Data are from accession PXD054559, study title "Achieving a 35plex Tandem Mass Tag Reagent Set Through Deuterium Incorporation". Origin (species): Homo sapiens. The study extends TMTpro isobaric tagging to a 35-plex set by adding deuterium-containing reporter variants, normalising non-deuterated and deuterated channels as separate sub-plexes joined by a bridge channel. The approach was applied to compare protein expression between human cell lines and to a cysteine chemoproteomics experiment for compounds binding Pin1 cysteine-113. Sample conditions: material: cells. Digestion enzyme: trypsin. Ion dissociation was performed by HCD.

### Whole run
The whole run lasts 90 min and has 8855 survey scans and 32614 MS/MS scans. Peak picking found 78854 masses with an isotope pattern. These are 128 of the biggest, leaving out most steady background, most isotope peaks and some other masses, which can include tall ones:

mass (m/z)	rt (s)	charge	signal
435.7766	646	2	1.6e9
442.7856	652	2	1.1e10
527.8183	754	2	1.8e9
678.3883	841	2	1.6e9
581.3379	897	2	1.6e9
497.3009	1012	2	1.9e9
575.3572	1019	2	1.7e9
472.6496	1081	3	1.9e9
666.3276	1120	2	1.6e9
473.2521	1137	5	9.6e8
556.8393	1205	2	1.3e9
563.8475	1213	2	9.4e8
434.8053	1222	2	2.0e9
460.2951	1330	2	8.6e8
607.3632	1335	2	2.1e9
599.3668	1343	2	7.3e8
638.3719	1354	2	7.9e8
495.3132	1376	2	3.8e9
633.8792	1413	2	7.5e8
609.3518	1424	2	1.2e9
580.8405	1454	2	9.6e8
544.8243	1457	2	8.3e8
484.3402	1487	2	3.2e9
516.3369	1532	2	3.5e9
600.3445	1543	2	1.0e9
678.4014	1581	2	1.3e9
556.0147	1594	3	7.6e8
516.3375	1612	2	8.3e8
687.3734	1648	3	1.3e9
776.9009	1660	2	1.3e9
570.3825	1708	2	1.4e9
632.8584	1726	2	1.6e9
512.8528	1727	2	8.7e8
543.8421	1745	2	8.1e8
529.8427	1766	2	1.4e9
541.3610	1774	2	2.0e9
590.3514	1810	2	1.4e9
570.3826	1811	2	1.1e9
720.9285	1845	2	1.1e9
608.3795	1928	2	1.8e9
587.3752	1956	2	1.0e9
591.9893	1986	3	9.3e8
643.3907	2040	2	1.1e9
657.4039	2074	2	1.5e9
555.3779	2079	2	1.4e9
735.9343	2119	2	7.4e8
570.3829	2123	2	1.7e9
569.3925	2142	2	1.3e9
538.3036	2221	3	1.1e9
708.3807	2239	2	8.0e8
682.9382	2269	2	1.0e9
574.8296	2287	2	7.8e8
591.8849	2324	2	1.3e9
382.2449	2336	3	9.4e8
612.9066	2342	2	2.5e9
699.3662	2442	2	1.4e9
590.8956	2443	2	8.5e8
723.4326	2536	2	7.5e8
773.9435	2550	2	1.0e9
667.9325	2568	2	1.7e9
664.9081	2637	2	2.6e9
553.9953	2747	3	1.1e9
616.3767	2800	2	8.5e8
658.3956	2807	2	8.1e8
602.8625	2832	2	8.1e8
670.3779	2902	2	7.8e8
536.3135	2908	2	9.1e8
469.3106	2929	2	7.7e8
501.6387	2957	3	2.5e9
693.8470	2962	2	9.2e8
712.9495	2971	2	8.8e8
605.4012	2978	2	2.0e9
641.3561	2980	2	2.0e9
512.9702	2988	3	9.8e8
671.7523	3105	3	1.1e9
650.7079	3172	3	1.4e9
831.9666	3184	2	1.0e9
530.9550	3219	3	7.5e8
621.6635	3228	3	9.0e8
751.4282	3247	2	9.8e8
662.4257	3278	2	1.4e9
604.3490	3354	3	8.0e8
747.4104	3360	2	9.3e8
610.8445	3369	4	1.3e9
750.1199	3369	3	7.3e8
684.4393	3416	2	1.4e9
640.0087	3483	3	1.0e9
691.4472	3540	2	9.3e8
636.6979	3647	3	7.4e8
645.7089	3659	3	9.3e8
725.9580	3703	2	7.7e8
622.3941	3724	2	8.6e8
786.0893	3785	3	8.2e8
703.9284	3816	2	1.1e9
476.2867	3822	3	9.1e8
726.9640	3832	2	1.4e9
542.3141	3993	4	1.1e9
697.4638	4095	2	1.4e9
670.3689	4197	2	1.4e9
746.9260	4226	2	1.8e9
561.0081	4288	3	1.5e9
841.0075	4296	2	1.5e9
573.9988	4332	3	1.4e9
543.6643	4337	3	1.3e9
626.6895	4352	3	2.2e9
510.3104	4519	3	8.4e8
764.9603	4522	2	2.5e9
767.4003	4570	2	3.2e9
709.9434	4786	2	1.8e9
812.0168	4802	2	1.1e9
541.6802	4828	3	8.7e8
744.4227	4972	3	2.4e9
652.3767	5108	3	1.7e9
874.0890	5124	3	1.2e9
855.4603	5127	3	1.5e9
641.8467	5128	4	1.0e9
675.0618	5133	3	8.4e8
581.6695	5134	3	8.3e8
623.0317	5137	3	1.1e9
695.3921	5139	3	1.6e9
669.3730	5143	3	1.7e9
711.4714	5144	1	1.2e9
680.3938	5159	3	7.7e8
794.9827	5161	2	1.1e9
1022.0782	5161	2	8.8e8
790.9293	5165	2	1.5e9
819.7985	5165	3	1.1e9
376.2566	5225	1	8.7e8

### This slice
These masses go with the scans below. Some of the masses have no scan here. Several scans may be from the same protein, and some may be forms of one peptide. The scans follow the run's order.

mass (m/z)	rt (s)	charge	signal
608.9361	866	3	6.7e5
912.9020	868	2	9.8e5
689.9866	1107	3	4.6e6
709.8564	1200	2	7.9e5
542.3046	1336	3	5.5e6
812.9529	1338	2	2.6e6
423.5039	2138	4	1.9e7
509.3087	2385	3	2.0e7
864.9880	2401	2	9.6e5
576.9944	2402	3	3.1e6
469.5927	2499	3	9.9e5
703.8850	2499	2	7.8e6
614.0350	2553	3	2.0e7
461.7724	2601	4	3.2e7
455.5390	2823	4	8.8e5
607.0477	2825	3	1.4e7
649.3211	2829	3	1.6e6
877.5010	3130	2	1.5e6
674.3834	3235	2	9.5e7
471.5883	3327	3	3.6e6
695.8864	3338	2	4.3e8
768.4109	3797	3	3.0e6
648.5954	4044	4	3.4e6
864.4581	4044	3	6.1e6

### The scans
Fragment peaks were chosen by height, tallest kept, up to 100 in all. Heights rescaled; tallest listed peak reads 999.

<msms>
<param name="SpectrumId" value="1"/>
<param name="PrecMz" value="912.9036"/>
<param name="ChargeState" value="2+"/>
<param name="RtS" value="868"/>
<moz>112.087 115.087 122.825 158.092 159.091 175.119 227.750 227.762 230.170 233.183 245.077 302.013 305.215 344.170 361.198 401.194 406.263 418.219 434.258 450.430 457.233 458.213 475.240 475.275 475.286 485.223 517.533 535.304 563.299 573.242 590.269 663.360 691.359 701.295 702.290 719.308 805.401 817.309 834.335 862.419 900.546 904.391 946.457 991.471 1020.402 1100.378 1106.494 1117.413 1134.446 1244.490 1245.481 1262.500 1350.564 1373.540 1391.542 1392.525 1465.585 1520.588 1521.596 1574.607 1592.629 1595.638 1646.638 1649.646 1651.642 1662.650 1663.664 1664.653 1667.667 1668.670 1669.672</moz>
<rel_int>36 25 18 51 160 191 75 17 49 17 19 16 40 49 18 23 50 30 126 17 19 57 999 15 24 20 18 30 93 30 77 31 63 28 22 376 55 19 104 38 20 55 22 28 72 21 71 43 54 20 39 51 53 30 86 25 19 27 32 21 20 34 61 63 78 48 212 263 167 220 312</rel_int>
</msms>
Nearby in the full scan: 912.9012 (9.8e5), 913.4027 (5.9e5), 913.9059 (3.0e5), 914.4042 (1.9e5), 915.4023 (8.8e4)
Shortlist:
#1 (tmtpro)-EEQNGEDEDGGWR, probability 99%
Peak assignments: imm R-17 at 112.087 | y1-17 at 158.092 | imm W at 159.091 | y1 at 175.119 | ED internal at 245.077 | cleaved tag at 305.215 | y2-17 at 344.170 | y2 at 361.198 | y3-17 at 401.194 | a1 at 406.263 | y3 at 418.219 | b1 at 434.258 | y4-18 at 457.233 | y4-17 at 458.213 | y4 at 475.240 | a2 at 535.304 | b2 at 563.299 | y5-17 at 573.242 | y5 at 590.269 | a3 at 663.360 | b3 at 691.359 | y6-18 at 701.295 | y6-17 at 702.290 | y6 at 719.308 | b4 at 805.401 | y7-17 at 817.309 | y7 at 834.335 | b5 at 862.419 | precursor-17(2+) at 904.391 | b6 at 991.471 | y9 at 1020.402 | b7 at 1106.494 | y10-17 at 1117.413 | y10 at 1134.446 | y11-18 at 1244.490 | y11-17 at 1245.481 | y11 at 1262.500 | b9 at 1350.564 | y12-18 at 1373.540 | y12 at 1391.542

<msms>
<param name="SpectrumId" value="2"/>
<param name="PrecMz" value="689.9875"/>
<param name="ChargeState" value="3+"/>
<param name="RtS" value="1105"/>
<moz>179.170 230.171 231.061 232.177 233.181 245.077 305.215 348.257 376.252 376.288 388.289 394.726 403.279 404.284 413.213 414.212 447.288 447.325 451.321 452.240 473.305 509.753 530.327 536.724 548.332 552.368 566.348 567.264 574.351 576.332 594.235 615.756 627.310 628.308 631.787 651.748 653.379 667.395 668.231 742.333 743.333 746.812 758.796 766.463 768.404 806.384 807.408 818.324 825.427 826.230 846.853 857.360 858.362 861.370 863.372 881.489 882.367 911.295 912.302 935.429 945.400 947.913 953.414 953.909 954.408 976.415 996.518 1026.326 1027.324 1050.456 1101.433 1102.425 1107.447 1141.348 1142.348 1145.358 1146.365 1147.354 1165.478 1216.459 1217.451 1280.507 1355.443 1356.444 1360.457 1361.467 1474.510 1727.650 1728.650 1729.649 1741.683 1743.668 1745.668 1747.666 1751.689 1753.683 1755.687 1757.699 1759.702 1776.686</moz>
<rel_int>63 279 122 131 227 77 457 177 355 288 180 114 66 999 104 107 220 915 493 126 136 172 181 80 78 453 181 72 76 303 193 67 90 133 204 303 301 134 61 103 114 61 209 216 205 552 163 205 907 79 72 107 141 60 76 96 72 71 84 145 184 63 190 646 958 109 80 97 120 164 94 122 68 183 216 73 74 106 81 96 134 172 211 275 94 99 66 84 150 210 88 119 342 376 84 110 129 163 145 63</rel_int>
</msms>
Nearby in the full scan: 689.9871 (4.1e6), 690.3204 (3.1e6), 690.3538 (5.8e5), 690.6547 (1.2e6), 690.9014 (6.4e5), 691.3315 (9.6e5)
Shortlist: no reliable match

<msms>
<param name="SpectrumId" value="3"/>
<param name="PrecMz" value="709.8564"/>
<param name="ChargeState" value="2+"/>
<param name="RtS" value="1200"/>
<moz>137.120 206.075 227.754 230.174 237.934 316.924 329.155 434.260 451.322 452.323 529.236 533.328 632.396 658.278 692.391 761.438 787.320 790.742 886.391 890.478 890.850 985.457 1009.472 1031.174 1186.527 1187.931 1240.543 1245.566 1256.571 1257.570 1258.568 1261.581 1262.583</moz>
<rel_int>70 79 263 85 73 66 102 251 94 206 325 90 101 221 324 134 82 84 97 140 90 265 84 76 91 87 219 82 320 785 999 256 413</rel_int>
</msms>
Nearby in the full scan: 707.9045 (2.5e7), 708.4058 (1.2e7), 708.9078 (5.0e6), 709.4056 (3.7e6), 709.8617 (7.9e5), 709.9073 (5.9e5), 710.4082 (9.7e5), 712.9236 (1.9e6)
Shortlist:
#1 (tmtpro)-EVVEEAEN(-nh3)GR, probability 70%
#2 other, probability 30%
Peak assignments: y3 at 329.155 | b1 at 434.260 | y5 at 529.236 | b2 at 533.328 | b3 at 632.396 | y6 at 658.278 | b4 at 761.438 | y7 at 787.320 | y8 at 886.391 | b5 at 890.478 | y9 at 985.457

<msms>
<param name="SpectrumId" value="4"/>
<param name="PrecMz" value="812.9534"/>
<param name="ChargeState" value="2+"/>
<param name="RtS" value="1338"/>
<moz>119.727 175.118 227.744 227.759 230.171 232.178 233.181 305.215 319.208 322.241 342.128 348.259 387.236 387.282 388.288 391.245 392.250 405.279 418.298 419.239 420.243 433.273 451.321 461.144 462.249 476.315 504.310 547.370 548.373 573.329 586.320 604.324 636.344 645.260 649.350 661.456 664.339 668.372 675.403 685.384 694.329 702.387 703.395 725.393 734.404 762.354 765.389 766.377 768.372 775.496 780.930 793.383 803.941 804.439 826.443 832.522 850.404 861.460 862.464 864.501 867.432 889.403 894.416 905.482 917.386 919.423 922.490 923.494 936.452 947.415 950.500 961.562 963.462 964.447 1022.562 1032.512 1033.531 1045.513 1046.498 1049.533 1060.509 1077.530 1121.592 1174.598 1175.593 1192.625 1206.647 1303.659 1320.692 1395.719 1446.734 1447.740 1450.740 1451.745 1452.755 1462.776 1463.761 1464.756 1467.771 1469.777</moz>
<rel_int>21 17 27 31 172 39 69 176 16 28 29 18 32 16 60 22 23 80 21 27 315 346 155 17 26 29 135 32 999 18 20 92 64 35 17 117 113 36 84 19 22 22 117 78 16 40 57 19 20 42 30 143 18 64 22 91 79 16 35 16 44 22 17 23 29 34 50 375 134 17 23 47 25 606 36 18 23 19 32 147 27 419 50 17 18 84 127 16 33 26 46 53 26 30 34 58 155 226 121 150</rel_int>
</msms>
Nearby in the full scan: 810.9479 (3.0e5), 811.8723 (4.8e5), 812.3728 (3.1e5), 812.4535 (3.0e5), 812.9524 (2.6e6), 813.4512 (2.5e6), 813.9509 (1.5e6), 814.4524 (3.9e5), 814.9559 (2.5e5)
Shortlist:
#1 (tmtpro)-QAC(cam)EGNLPK(tmtpro), probability 99%
Peak assignments: cleaved tag at 305.215 | a1 at 405.279 | b1 at 433.273 | y1 at 451.321 | C(cam)EGN internal at 461.144 | a2 at 476.315 | b2 at 504.310 | y2 at 548.373 | a3 at 636.344 | y3 at 661.456 | b3 at 664.339 | a4 at 765.389 | y4 at 775.496 | b4 at 793.383 | precursor-18(2+) at 803.941 | precursor-17(2+) at 804.439 | y5 at 832.522 | b5 at 850.404 | a6 at 936.452 | b6-17 at 947.415 | y6 at 961.562 | b6 at 964.447 | a7 at 1049.533 | b7-17 at 1060.509 | b7 at 1077.530 | y7 at 1121.592 | y8 at 1192.625

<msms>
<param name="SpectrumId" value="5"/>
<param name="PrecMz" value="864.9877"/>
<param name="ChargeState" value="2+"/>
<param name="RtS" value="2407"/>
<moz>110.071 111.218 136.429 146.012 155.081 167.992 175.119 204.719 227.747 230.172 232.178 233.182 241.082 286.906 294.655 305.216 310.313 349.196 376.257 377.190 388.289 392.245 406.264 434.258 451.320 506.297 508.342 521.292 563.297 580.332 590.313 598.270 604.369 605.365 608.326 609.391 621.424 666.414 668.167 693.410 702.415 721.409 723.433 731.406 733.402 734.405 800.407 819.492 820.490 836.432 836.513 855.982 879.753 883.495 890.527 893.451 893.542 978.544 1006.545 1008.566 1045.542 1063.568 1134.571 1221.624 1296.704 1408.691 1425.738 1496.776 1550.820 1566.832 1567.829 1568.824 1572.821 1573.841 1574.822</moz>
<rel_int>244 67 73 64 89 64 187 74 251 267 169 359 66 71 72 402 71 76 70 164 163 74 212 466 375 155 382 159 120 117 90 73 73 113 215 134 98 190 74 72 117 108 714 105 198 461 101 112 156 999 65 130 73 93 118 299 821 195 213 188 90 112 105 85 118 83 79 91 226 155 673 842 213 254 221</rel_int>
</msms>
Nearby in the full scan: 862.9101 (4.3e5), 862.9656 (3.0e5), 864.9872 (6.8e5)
Shortlist:
#1 (tmtpro)-ESSLDGLGGTGK(tmtpro), probability 99%
Peak assignments: cleaved tag at 305.216 | a1 at 406.264 | b1 at 434.258 | y1 at 451.320 | y2 at 508.342 | b2 at 521.292 | a3 at 580.332 | b3-18 at 590.313 | b3 at 608.326 | y3 at 609.391 | y4 at 666.414 | a4 at 693.410 | b4 at 721.409 | y5 at 723.433 | y6-17 at 819.492 | b5 at 836.432 | y6 at 836.513 | precursor-18(2+) at 855.982 | b6 at 893.451 | y7 at 893.542 | a7 at 978.544 | b7 at 1006.545 | y8 at 1008.566 | b8-18 at 1045.542 | b8 at 1063.568 | b10 at 1221.624

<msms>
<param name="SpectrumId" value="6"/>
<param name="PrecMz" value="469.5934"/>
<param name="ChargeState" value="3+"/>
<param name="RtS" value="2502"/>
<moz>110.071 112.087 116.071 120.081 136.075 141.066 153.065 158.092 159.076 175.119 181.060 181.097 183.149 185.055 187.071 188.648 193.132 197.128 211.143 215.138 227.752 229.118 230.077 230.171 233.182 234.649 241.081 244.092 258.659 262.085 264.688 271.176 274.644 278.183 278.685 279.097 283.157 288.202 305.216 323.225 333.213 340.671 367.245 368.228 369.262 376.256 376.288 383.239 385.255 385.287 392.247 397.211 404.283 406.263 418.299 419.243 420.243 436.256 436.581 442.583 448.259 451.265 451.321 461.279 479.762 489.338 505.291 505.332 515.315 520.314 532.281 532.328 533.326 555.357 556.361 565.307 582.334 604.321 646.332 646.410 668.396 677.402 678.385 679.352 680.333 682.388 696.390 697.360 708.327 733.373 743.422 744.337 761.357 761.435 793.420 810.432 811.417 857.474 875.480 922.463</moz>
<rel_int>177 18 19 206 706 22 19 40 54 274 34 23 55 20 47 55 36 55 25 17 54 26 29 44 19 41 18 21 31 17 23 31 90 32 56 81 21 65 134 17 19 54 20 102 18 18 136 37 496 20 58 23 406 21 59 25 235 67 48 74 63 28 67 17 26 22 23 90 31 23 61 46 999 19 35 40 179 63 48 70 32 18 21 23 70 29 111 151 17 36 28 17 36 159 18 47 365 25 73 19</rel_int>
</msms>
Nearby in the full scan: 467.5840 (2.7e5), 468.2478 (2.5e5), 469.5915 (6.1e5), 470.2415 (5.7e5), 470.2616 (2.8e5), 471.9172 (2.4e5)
Shortlist:
#1 (tmtpro)-VELDNM(ox)PLR, probability 99%
Peak assignments: imm R-17 at 112.087 | y1-17 at 158.092 | y1 at 175.119 | PL-28 internal at 183.149 | y3(2+) at 193.132 | PL internal at 211.143 | LD internal at 229.118 | DN internal at 230.077 | NM(ox) internal at 262.085 | y2-17 at 271.176 | y2 at 288.202 | cleaved tag at 305.216 | y3-18 at 367.245 | y3-17 at 368.228 | a1 at 376.288 | y3 at 385.255 | b1 at 404.283 | precursor-64(3+) at 448.259 | a2 at 505.332 | b2-18 at 515.315 | b2 at 533.326 | y5-64 at 582.334 | y5 at 646.332 | b3 at 646.410 | y6-64 at 697.360 | b4-18 at 743.422 | y6-17 at 744.337 | y6 at 761.357 | b4 at 761.435 | b5-18 at 857.474 | b5 at 875.480

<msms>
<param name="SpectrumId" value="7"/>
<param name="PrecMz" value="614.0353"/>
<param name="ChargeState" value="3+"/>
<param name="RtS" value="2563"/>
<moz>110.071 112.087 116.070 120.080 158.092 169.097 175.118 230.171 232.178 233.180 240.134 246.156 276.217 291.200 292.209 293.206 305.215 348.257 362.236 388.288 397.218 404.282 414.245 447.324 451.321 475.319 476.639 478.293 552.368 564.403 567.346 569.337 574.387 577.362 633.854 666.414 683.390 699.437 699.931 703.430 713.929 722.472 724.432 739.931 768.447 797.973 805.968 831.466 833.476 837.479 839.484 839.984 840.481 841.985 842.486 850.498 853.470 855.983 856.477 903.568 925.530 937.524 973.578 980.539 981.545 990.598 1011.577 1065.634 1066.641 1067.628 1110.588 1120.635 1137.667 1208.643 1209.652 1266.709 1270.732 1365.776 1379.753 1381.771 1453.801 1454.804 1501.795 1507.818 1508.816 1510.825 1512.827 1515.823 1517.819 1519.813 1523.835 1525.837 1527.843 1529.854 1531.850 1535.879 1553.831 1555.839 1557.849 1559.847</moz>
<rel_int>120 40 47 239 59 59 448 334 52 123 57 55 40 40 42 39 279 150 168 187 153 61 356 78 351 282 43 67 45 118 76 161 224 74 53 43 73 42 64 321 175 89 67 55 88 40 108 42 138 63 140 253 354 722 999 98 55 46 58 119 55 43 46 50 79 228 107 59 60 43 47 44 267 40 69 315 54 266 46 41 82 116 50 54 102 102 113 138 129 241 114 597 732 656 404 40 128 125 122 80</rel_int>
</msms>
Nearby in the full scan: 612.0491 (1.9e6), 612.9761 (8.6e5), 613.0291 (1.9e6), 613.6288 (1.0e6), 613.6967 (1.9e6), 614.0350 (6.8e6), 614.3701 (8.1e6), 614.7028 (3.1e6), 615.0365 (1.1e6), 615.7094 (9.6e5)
Shortlist:
#1 (tmtpro)-GIVEFSGK(tmtpro)PAAR, probability 99%
Peak assignments: imm R-17 at 112.087 | imm F at 120.080 | y1-17 at 158.092 | y1 at 175.118 | PAA internal at 240.134 | y2 at 246.156 | cleaved tag at 305.215 | b1 at 362.236 | y4-17 at 397.218 | y4 at 414.245 | a2 at 447.324 | b2 at 475.319 | y8(2+) at 569.337 | b3 at 574.387 | SGK(tmtpro) internal at 577.362 | y9(2+) at 633.854 | y10(2+) at 683.390 | b4 at 703.430 | b8(2+) at 713.929 | FSGK(tmtpro) internal at 724.432 | y11(2+) at 739.931 | b10(2+) at 797.973 | b5 at 850.498 | y6 at 903.568 | b6 at 937.524 | y7-17 at 973.578 | y7 at 990.598 | y8-17 at 1120.635 | y8 at 1137.667 | y9 at 1266.709 | y10 at 1365.776

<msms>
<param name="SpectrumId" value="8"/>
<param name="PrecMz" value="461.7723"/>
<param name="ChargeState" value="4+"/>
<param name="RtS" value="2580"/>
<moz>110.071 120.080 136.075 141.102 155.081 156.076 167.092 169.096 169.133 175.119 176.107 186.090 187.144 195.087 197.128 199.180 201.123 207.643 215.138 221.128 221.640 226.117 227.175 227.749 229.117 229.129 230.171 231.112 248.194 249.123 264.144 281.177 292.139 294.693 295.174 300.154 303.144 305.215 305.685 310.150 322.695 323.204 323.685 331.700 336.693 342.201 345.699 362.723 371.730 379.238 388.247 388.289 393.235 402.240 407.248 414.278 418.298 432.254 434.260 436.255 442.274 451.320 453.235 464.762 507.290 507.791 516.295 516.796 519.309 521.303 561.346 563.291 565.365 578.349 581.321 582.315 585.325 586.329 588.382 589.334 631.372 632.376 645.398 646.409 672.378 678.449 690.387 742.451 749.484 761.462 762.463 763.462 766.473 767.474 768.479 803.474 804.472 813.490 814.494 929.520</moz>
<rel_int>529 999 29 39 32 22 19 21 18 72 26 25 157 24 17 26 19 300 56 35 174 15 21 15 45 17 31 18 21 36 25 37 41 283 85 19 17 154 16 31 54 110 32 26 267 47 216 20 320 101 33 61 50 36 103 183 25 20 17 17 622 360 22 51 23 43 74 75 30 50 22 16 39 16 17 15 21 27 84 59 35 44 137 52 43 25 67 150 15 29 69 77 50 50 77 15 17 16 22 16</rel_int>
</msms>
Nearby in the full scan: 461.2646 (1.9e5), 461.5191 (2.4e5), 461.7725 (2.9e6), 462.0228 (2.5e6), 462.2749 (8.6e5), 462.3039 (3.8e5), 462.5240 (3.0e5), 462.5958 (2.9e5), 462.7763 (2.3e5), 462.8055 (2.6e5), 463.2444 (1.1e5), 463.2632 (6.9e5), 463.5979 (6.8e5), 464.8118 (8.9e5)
Shortlist:
#1 (tmtpro)-HFTILDAPGHK(tmtpro), probability 99%
Peak assignments: imm H at 110.071 | imm F at 120.080 | AP-28 internal at 141.102 | PG internal at 155.081 | GH-28 internal at 167.092 | AP internal at 169.096 | TI-28 internal at 187.144 | GH internal at 195.087 | TI-18 internal at 197.128 | IL-28 internal at 199.180 | LD-28 internal at 201.123 | TI internal at 215.138 | FT-28 internal at 221.128 | b1(2+) at 221.640 | APG internal at 226.117 | IL internal at 227.175 | LD internal at 229.117 | FT-18 internal at 231.112 | FT internal at 249.123 | PGH internal at 292.139 | y2(2+) at 294.693 | b2(2+) at 295.174 | LDA internal at 300.154 | cleaved tag at 305.215 | y3(2+) at 323.204 | b3-18(2+) at 336.693 | ILD internal at 342.201 | b3(2+) at 345.699 | y4(2+) at 371.730 | b4-18(2+) at 393.235 | b4(2+) at 402.240 | y5(2+) at 407.248 | a1 at 414.278 | b1 at 442.274 | y1 at 451.320 | y6(2+) at 464.762 | b6-18(2+) at 507.290 | b6(2+) at 516.295 | b6(2+) 13C at 516.796 | y7(2+) at 521.303 | a2 at 561.346 | y2 at 588.382 | y3 at 645.398 | b3-18 at 672.378 | b3 at 690.387 | y4 at 742.451 | b4 at 803.474 | y5 at 813.490

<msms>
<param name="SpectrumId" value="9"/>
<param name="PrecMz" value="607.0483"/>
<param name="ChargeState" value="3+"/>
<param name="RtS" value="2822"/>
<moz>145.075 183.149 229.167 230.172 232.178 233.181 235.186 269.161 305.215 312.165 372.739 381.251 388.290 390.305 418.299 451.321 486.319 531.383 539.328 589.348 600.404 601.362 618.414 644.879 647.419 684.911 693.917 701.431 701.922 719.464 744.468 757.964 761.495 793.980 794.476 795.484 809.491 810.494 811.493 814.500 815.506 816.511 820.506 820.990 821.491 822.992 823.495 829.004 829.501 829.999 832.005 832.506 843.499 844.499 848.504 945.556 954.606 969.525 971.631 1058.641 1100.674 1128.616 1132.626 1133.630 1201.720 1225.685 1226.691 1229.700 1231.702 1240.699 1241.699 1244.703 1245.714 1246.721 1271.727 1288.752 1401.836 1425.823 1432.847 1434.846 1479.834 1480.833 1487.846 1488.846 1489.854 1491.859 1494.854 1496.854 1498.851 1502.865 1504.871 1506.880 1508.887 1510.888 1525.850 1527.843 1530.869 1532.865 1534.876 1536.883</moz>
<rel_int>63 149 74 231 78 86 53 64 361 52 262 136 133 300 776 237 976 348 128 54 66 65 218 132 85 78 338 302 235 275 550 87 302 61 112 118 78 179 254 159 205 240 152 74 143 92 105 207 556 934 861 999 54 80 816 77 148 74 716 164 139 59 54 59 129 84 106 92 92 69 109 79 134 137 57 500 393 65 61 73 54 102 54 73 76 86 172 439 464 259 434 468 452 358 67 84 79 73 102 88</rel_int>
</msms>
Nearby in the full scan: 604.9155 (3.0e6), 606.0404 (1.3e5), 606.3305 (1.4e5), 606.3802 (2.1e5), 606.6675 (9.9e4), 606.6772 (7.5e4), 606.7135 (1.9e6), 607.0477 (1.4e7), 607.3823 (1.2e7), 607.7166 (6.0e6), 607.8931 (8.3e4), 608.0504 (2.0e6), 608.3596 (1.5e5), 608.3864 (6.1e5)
Shortlist:
#1 (tmtpro)-IISTEPLPGRK(tmtpro), probability 99%
Peak assignments: cleaved tag at 305.215 | y4-17(2+) at 372.739 | y4(2+) at 381.251 | a1 at 390.305 | b1 at 418.299 | y1 at 451.321 | y6(2+) at 486.319 | b2 at 531.383 | b3-18 at 600.404 | y8(2+) at 601.362 | b3 at 618.414 | y9(2+) at 644.879 | y3-17 at 647.419 | b10(2+) at 684.911 | b4 at 719.464 | y4-17 at 744.468 | y4 at 761.495 | a5 at 820.506 | b5 at 848.504 | b6 at 945.556 | y6-17 at 954.606 | y6 at 971.631 | b7 at 1058.641 | y7 at 1100.674 | y8 at 1201.720 | y9-17 at 1271.727 | y9 at 1288.752 | y10 at 1401.836

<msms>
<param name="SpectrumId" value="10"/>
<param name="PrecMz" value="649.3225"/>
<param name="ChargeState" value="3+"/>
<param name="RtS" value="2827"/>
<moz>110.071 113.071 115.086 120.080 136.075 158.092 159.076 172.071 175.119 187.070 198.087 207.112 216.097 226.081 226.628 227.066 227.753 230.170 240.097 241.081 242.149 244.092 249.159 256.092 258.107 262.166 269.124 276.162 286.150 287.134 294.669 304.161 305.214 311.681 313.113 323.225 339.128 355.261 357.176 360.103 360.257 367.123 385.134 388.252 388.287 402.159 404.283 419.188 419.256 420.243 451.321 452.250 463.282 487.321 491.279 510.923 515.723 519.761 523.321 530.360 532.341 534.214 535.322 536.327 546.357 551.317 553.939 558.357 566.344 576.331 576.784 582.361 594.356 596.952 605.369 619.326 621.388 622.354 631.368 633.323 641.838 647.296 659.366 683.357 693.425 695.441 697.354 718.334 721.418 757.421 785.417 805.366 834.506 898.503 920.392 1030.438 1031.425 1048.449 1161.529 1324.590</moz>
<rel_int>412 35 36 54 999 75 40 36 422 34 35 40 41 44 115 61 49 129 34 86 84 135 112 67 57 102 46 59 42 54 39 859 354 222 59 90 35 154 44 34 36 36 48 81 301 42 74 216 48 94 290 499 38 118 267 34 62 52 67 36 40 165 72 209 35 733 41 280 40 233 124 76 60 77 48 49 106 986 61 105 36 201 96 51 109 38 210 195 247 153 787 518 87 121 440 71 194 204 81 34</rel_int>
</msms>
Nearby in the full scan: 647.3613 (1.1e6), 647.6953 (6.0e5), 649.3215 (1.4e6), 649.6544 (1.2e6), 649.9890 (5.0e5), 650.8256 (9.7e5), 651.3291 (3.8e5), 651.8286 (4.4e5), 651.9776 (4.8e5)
Shortlist:
#1 (tmtpro)-M(ox)VAYLQDSALDDER, probability 99%
Peak assignments: imm Y at 136.075 | y1-17 at 158.092 | SA internal at 159.076 | y1 at 175.119 | QD-28 internal at 216.097 | LQ internal at 242.149 | QD internal at 244.092 | y2-18 at 286.150 | y2-17 at 287.134 | y2 at 304.161 | cleaved tag at 305.214 | LQD internal at 357.176 | DDE internal at 360.103 | y3-17 at 402.159 | y3 at 419.188 | b1 at 452.250 | b2-64 at 487.321 | y9-18(2+) at 515.723 | a2 at 523.321 | y4 at 534.214 | b2 at 551.317 | b3-64 at 558.357 | a3 at 594.356 | b3 at 622.354 | y5 at 647.296 | y6 at 718.334 | b4-64 at 721.418 | a4 at 757.421 | b4 at 785.417 | y7 at 805.366 | b5-64 at 834.506 | b5 at 898.503 | y8 at 920.392 | y9-18 at 1030.438 | y9-17 at 1031.425 | y9 at 1048.449 | y10 at 1161.529 | y11 at 1324.590

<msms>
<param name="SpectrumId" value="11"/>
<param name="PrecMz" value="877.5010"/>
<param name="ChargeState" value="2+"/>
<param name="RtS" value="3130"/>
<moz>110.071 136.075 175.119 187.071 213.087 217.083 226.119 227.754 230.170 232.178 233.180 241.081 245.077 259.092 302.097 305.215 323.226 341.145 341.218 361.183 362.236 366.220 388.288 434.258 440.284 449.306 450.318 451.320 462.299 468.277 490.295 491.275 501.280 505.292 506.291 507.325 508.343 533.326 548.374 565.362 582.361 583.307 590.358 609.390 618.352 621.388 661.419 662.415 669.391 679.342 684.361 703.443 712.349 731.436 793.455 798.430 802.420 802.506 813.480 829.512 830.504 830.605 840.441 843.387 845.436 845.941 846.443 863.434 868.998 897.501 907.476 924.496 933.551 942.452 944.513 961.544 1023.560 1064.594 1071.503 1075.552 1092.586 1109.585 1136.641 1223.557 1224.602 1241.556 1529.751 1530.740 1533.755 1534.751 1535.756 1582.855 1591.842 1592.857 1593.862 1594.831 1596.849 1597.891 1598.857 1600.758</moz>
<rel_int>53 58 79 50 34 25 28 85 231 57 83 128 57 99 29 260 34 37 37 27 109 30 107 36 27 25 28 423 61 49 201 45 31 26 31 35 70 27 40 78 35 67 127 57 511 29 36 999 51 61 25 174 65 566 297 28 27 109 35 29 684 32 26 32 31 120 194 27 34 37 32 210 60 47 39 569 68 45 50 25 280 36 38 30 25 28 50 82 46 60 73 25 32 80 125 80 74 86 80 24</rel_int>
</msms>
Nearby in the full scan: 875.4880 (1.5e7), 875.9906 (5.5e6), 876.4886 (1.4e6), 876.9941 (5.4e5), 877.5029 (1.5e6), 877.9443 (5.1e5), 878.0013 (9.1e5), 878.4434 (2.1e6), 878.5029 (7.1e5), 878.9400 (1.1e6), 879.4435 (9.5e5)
Shortlist:
#1 (tmtpro)-GQQLVMMPNK(tmtpro), probability 99%
Peak assignments: cleaved tag at 305.215 | QLV internal at 341.218 | b1 at 362.236 | y1 at 451.320 | a2 at 462.299 | b2 at 490.295 | y2 at 565.362 | a3 at 590.358 | b3 at 618.352 | y3 at 662.415 | a4 at 703.443 | b4 at 731.436 | y4 at 793.455 | a5 at 802.506 | b5-17 at 813.480 | b5 at 830.504 | y5-17 at 907.476 | y5 at 924.496 | a6 at 933.551 | b6-17 at 944.513 | b6 at 961.544 | y6 at 1023.560 | a7 at 1064.594 | b7-17 at 1075.552 | b7 at 1092.586 | y7 at 1136.641

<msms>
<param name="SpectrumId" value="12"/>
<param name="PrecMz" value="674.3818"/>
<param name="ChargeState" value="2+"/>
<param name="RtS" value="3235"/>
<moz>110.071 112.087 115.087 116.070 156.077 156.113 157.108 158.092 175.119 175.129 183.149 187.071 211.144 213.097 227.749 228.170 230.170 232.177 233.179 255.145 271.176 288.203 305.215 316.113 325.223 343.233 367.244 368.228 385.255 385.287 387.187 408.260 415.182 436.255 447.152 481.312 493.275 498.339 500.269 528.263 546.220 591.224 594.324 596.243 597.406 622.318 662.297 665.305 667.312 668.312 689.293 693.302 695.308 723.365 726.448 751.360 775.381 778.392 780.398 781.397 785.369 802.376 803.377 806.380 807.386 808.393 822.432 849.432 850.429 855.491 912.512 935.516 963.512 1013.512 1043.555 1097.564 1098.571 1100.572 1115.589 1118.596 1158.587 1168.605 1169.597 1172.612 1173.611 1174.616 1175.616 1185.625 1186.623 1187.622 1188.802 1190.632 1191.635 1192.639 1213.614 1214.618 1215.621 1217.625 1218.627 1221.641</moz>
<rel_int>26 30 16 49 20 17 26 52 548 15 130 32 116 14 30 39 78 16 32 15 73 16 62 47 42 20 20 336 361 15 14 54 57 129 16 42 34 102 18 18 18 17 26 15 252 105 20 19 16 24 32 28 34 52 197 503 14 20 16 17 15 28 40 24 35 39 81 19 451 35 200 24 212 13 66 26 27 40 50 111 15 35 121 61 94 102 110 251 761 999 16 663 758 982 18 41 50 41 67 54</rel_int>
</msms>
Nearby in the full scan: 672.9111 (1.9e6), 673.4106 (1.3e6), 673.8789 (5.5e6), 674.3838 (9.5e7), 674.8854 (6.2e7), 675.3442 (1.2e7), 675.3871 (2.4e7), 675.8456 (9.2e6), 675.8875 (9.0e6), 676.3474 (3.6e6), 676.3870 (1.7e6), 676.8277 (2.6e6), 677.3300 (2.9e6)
Shortlist:
#1 (tmtpro)-MGEEVIPLR, probability 99%
Peak assignments: imm R-17 at 112.087 | y1-18 at 157.108 | y1-17 at 158.092 | y1 at 175.119 | y2-17 at 271.176 | y2 at 288.203 | cleaved tag at 305.215 | GEE internal at 316.113 | y3-18 at 367.244 | y3-17 at 368.228 | y3 at 385.255 | a1 at 408.260 | GEEV internal at 415.182 | b1 at 436.255 | y4-17 at 481.312 | b2 at 493.275 | y4 at 498.339 | a3 at 594.324 | y5 at 597.406 | b3 at 622.318 | a4 at 723.365 | y6 at 726.448 | b4 at 751.360 | a5 at 822.432 | b5 at 850.429 | y7 at 855.491 | y8 at 912.512 | a6 at 935.516 | b6 at 963.512

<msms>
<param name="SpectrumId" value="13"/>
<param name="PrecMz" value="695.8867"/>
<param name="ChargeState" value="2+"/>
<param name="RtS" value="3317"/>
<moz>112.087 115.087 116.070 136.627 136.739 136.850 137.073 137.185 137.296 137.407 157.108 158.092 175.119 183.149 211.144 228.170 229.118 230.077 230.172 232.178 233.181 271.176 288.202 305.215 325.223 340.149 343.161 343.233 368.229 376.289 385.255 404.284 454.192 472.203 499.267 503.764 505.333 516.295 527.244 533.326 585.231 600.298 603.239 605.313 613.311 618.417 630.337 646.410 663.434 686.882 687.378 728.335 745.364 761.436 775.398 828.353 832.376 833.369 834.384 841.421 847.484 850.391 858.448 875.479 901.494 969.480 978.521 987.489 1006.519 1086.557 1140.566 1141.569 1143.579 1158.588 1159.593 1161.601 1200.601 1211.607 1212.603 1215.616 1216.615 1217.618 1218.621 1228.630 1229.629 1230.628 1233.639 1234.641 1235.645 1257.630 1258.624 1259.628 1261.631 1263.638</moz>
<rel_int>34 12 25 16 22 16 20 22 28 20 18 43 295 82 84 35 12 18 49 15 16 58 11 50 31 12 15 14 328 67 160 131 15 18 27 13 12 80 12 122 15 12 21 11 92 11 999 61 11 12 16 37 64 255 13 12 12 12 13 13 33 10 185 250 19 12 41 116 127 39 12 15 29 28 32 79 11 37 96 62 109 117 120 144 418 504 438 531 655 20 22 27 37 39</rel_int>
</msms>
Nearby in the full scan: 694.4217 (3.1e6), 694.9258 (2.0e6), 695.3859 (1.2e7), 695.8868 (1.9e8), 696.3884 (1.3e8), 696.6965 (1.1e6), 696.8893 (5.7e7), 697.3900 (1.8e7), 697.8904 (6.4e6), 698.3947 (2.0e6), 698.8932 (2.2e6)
Relative to scan 6, this peptide measures about 16.00 Da lighter. Shared peaks include that scan's b1, b2, b3, b4, b5, y1, y2 and y3. Shifted by that mass: scan 6's y5 to 630.337, y6 to 745.364.
Shortlist:
#1 (tmtpro)-VELDNMPLR, probability 99%
Peak assignments: imm R-17 at 112.087 | y1-18 at 157.108 | y1-17 at 158.092 | y1 at 175.119 | PL-28 internal at 183.149 | PL internal at 211.144 | LD internal at 229.118 | DN internal at 230.077 | y2-17 at 271.176 | y2 at 288.202 | cleaved tag at 305.215 | LDN internal at 343.161 | y3-17 at 368.229 | a1 at 376.289 | y3 at 385.255 | b1 at 404.284 | ELDN internal at 472.203 | y4-17 at 499.267 | a2 at 505.333 | y4 at 516.295 | b2 at 533.326 | y5-17 at 613.311 | a3 at 618.417 | y5 at 630.337 | b3 at 646.410 | precursor-18(2+) at 686.882 | precursor-17(2+) at 687.378 | y6-17 at 728.335 | y6 at 745.364 | b4 at 761.436 | y7-17 at 841.421 | a5 at 847.484 | y7 at 858.448 | b5 at 875.479 | y8-18 at 969.480 | a6 at 978.521 | y8 at 987.489 | b6 at 1006.519

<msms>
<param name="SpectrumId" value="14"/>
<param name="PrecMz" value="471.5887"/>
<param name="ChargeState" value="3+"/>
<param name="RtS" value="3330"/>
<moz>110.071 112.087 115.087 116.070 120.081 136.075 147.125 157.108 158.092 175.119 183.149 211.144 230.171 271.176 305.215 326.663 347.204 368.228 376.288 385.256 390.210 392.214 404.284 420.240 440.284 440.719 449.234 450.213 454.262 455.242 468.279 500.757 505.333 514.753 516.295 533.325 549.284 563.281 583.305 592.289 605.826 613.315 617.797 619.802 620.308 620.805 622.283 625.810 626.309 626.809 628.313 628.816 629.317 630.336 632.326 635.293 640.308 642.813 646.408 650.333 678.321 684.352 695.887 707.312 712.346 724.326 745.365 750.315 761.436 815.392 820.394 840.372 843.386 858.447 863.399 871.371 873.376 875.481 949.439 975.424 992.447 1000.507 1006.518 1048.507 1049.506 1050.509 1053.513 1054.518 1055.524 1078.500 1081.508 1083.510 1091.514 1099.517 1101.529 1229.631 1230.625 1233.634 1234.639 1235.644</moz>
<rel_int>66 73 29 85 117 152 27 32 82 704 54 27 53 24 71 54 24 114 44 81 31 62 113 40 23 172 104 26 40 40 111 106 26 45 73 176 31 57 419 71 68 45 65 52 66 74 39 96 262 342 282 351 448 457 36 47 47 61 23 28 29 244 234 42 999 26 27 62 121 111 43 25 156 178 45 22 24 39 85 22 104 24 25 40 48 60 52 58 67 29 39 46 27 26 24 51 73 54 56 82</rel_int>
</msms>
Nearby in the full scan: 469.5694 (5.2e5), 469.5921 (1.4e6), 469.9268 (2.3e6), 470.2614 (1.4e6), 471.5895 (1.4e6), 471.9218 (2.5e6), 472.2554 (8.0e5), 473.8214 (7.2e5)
Relative to scan 13, the neutral mass is about 21.99 Da heavier. Recurring here: scan 13's b1, b2, b3, y1, y3, y4 and y5.
Shortlist:
#1 (tmtpro)-VELDNMPLR, carrying a sodium ion in place of a proton (+21.982 Da) at an undetermined site, probability 90%
Peak assignments: imm R-17 at 112.087 | y1-18 at 157.108 | y1-17 at 158.092 | y1 at 175.119 | y2-17 at 271.176 | cleaved tag at 305.215 | y3-17 at 368.228 | a1 at 376.288 | y3 at 385.256 | b1 at 404.284 | y7(2+) at 440.719 | a2 at 505.333 | y4 at 516.295 | b2 at 533.325 | y5-17 at 613.315 | y5 at 630.336 | b3 at 646.408 | y6-17 at 750.315 | y7-17 at 863.399 | y8-17 at 992.447

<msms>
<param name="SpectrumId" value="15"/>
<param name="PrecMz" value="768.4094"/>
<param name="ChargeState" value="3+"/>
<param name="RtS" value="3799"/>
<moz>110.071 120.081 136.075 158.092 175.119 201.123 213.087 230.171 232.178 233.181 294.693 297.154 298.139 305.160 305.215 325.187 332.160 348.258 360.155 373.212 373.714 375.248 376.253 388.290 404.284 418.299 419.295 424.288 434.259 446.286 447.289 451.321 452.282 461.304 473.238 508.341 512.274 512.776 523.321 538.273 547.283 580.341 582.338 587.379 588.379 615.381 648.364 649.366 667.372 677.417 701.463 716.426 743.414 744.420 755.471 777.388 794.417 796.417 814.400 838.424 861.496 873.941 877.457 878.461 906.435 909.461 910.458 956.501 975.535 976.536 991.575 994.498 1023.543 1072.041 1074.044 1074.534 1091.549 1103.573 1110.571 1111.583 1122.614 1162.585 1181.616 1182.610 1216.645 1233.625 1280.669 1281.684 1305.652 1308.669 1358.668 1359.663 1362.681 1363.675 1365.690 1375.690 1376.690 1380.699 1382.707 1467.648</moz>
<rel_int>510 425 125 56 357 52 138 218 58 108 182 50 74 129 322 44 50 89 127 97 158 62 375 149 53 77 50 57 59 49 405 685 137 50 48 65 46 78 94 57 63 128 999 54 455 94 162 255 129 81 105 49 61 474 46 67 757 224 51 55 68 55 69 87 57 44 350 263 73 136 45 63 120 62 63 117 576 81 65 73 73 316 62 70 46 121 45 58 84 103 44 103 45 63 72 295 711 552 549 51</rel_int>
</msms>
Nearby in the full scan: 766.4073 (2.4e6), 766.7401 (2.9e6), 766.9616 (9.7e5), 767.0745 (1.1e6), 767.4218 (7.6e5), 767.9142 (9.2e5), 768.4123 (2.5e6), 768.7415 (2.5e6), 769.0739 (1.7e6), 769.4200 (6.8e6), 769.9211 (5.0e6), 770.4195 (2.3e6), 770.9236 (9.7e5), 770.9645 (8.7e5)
Shortlist:
#1 (tmtpro)-FAGSENLSAFNC(cam)LHK(tmtpro), probability 99%
Peak assignments: imm H at 110.071 | imm F at 120.081 | y2(2+) at 294.693 | cleaved tag at 305.215 | a1 at 424.288 | y1 at 451.321 | b1 at 452.282 | b2 at 523.321 | b3 at 580.341 | y2 at 588.379 | b4-18 at 649.366 | b4 at 667.372 | y3 at 701.463 | b5 at 796.417 | y4 at 861.496 | b6 at 910.458 | y5 at 975.535 | b7 at 1023.543 | b8 at 1110.571 | b8 13C at 1111.583 | y6 at 1122.614 | b9 at 1181.616 | b9 13C at 1182.610 | y8 at 1280.669

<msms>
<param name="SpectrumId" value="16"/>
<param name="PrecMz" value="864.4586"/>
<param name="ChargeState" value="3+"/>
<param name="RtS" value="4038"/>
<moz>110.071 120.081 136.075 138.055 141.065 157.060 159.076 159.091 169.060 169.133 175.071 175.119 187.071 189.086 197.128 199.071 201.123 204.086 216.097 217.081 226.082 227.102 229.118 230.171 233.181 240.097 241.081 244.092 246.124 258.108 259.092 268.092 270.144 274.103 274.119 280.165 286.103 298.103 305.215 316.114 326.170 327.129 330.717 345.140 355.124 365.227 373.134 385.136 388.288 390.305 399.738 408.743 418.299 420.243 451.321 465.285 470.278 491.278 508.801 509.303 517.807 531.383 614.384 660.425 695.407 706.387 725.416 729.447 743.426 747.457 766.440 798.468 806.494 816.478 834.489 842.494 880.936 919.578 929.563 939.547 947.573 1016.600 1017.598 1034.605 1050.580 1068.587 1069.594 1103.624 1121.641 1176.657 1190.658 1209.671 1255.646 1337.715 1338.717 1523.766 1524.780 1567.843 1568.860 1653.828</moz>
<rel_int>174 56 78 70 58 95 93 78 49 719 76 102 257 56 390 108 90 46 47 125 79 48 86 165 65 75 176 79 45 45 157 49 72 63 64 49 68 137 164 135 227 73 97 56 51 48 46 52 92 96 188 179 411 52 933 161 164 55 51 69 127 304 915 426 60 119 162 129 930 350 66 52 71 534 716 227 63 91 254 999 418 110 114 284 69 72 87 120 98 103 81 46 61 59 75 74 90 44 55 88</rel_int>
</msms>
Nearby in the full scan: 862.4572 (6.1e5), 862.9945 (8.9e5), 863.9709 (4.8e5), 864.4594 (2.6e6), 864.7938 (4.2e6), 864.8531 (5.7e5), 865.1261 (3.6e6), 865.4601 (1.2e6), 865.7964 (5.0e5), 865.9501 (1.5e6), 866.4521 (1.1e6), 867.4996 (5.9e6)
Shortlist:
#1 (tmtpro)-LLESSLSSSEGEEPVEYK(tmtpro), probability 99%
Peak assignments: imm Y at 136.075 | SS-18 internal at 157.060 | EG-28 internal at 159.076 | EG-18 internal at 169.060 | PV-28 internal at 169.133 | SS internal at 175.071 | EG internal at 187.071 | ES-28 internal at 189.086 | PV internal at 197.128 | ES-18 internal at 199.071 | SL internal at 201.123 | ES internal at 217.081 | EP internal at 227.102 | VE internal at 229.118 | EE-18 internal at 241.081 | EE internal at 259.092 | SEG internal at 274.103 | EGE-18 internal at 298.103 | cleaved tag at 305.215 | EGE internal at 316.114 | EPV internal at 326.170 | a1 at 390.305 | b1 at 418.299 | y1 at 451.321 | y5(2+) at 470.278 | b2 at 531.383 | y2 at 614.384 | b3 at 660.425 | y3-18 at 725.416 | b4-18 at 729.447 | y3 at 743.426 | b4 at 747.457 | a5 at 806.494 | b5-18 at 816.478 | b5 at 834.489 | y4 at 842.494 | a6 at 919.578 | b6-18 at 929.563 | y5 at 939.547 | b6 at 947.573 | b7-18 at 1016.600 | b7-18 13C at 1017.598 | b7 at 1034.605 | y6-18 at 1050.580 | y6 at 1068.587 | y6 13C at 1069.594 | b8-18 at 1103.624 | b8 at 1121.641 | b9-18 at 1190.658 | b10 at 1337.715 | b10 13C at 1338.717 | b12 at 1523.766 | b12 13C at 1524.780

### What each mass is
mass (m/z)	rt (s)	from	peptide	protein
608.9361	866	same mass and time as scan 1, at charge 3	(tmtpro)-EEQNGEDEDGGWR	GIGYF2
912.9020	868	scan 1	(tmtpro)-EEQNGEDEDGGWR	GIGYF2
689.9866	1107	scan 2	no label	-
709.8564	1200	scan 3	(tmtpro)-EVVEEAEN(-nh3)GR (uncertain)	PTMA, if the peptide is right
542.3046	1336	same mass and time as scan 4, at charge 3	(tmtpro)-QAC(cam)EGNLPK(tmtpro)	ANAPC1
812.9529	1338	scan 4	(tmtpro)-QAC(cam)EGNLPK(tmtpro)	ANAPC1
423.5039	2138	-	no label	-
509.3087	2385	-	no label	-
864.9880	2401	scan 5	(tmtpro)-ESSLDGLGGTGK(tmtpro)	PPP1R13L
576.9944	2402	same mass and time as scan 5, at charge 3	(tmtpro)-ESSLDGLGGTGK(tmtpro)	PPP1R13L
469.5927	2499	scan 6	(tmtpro)-VELDNM(ox)PLR	NONO
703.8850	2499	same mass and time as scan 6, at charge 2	(tmtpro)-VELDNM(ox)PLR	NONO
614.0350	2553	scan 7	(tmtpro)-GIVEFSGK(tmtpro)PAAR	NONO
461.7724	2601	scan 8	(tmtpro)-HFTILDAPGHK(tmtpro)	GSPT2 (or a close relative)
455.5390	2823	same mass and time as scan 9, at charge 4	(tmtpro)-IISTEPLPGRK(tmtpro)	LARP7
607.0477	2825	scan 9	(tmtpro)-IISTEPLPGRK(tmtpro)	LARP7
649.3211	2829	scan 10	(tmtpro)-M(ox)VAYLQDSALDDER	GIGYF2
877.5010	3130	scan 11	(tmtpro)-GQQLVMMPNK(tmtpro)	GSPT2 (or a close relative)
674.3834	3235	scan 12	(tmtpro)-MGEEVIPLR	LARP7
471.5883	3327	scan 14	(tmtpro)-VELDNMPLR and a sodium ion in place of a proton (+21.982 Da), position not fixed by the fragments	NONO
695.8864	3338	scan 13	(tmtpro)-VELDNMPLR	NONO
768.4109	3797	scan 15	(tmtpro)-FAGSENLSAFNC(cam)LHK(tmtpro)	ANAPC1
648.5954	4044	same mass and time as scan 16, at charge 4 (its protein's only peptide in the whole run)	(tmtpro)-LLESSLSSSEGEEPVEYK(tmtpro)	ITGA5 (rests on one peptide)
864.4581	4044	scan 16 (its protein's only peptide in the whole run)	(tmtpro)-LLESSLSSSEGEEPVEYK(tmtpro)	ITGA5 (rests on one peptide)

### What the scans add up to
- Scans 1 and 10: 2 peptides of GRB10-interacting GYF protein 2 (GIGYF2, Q6Y7W6). These scans cover residues 209-221 and 498-511 of its 1299 residues.
- Scans 4 and 15: 2 peptides of Anaphase-promoting complex subunit 1 (ANAPC1, Q9H1A4). These scans cover residues 986-994 and 1476-1490 of its 1944 residues.
- Scans 6, 7, 13 and 14: 2 peptides of Non-POU domain-containing octamer-binding protein (NONO, Q15233). These scans cover residues 127-135 and 191-202 of its 471 residues.
- Scans 8 and 11: 2 peptides of Eukaryotic peptide chain release factor GTP-binding subunit ERF3B (GSPT2, Q8IYD1). These scans cover residues 282-292 and 458-467 of its 628 residues. Each could also come from a close relative.
- Scans 9 and 12: 2 peptides of La-related protein 7 (LARP7, Q4G0J3). These scans cover residues 369-377 and 459-469 of its 582 residues.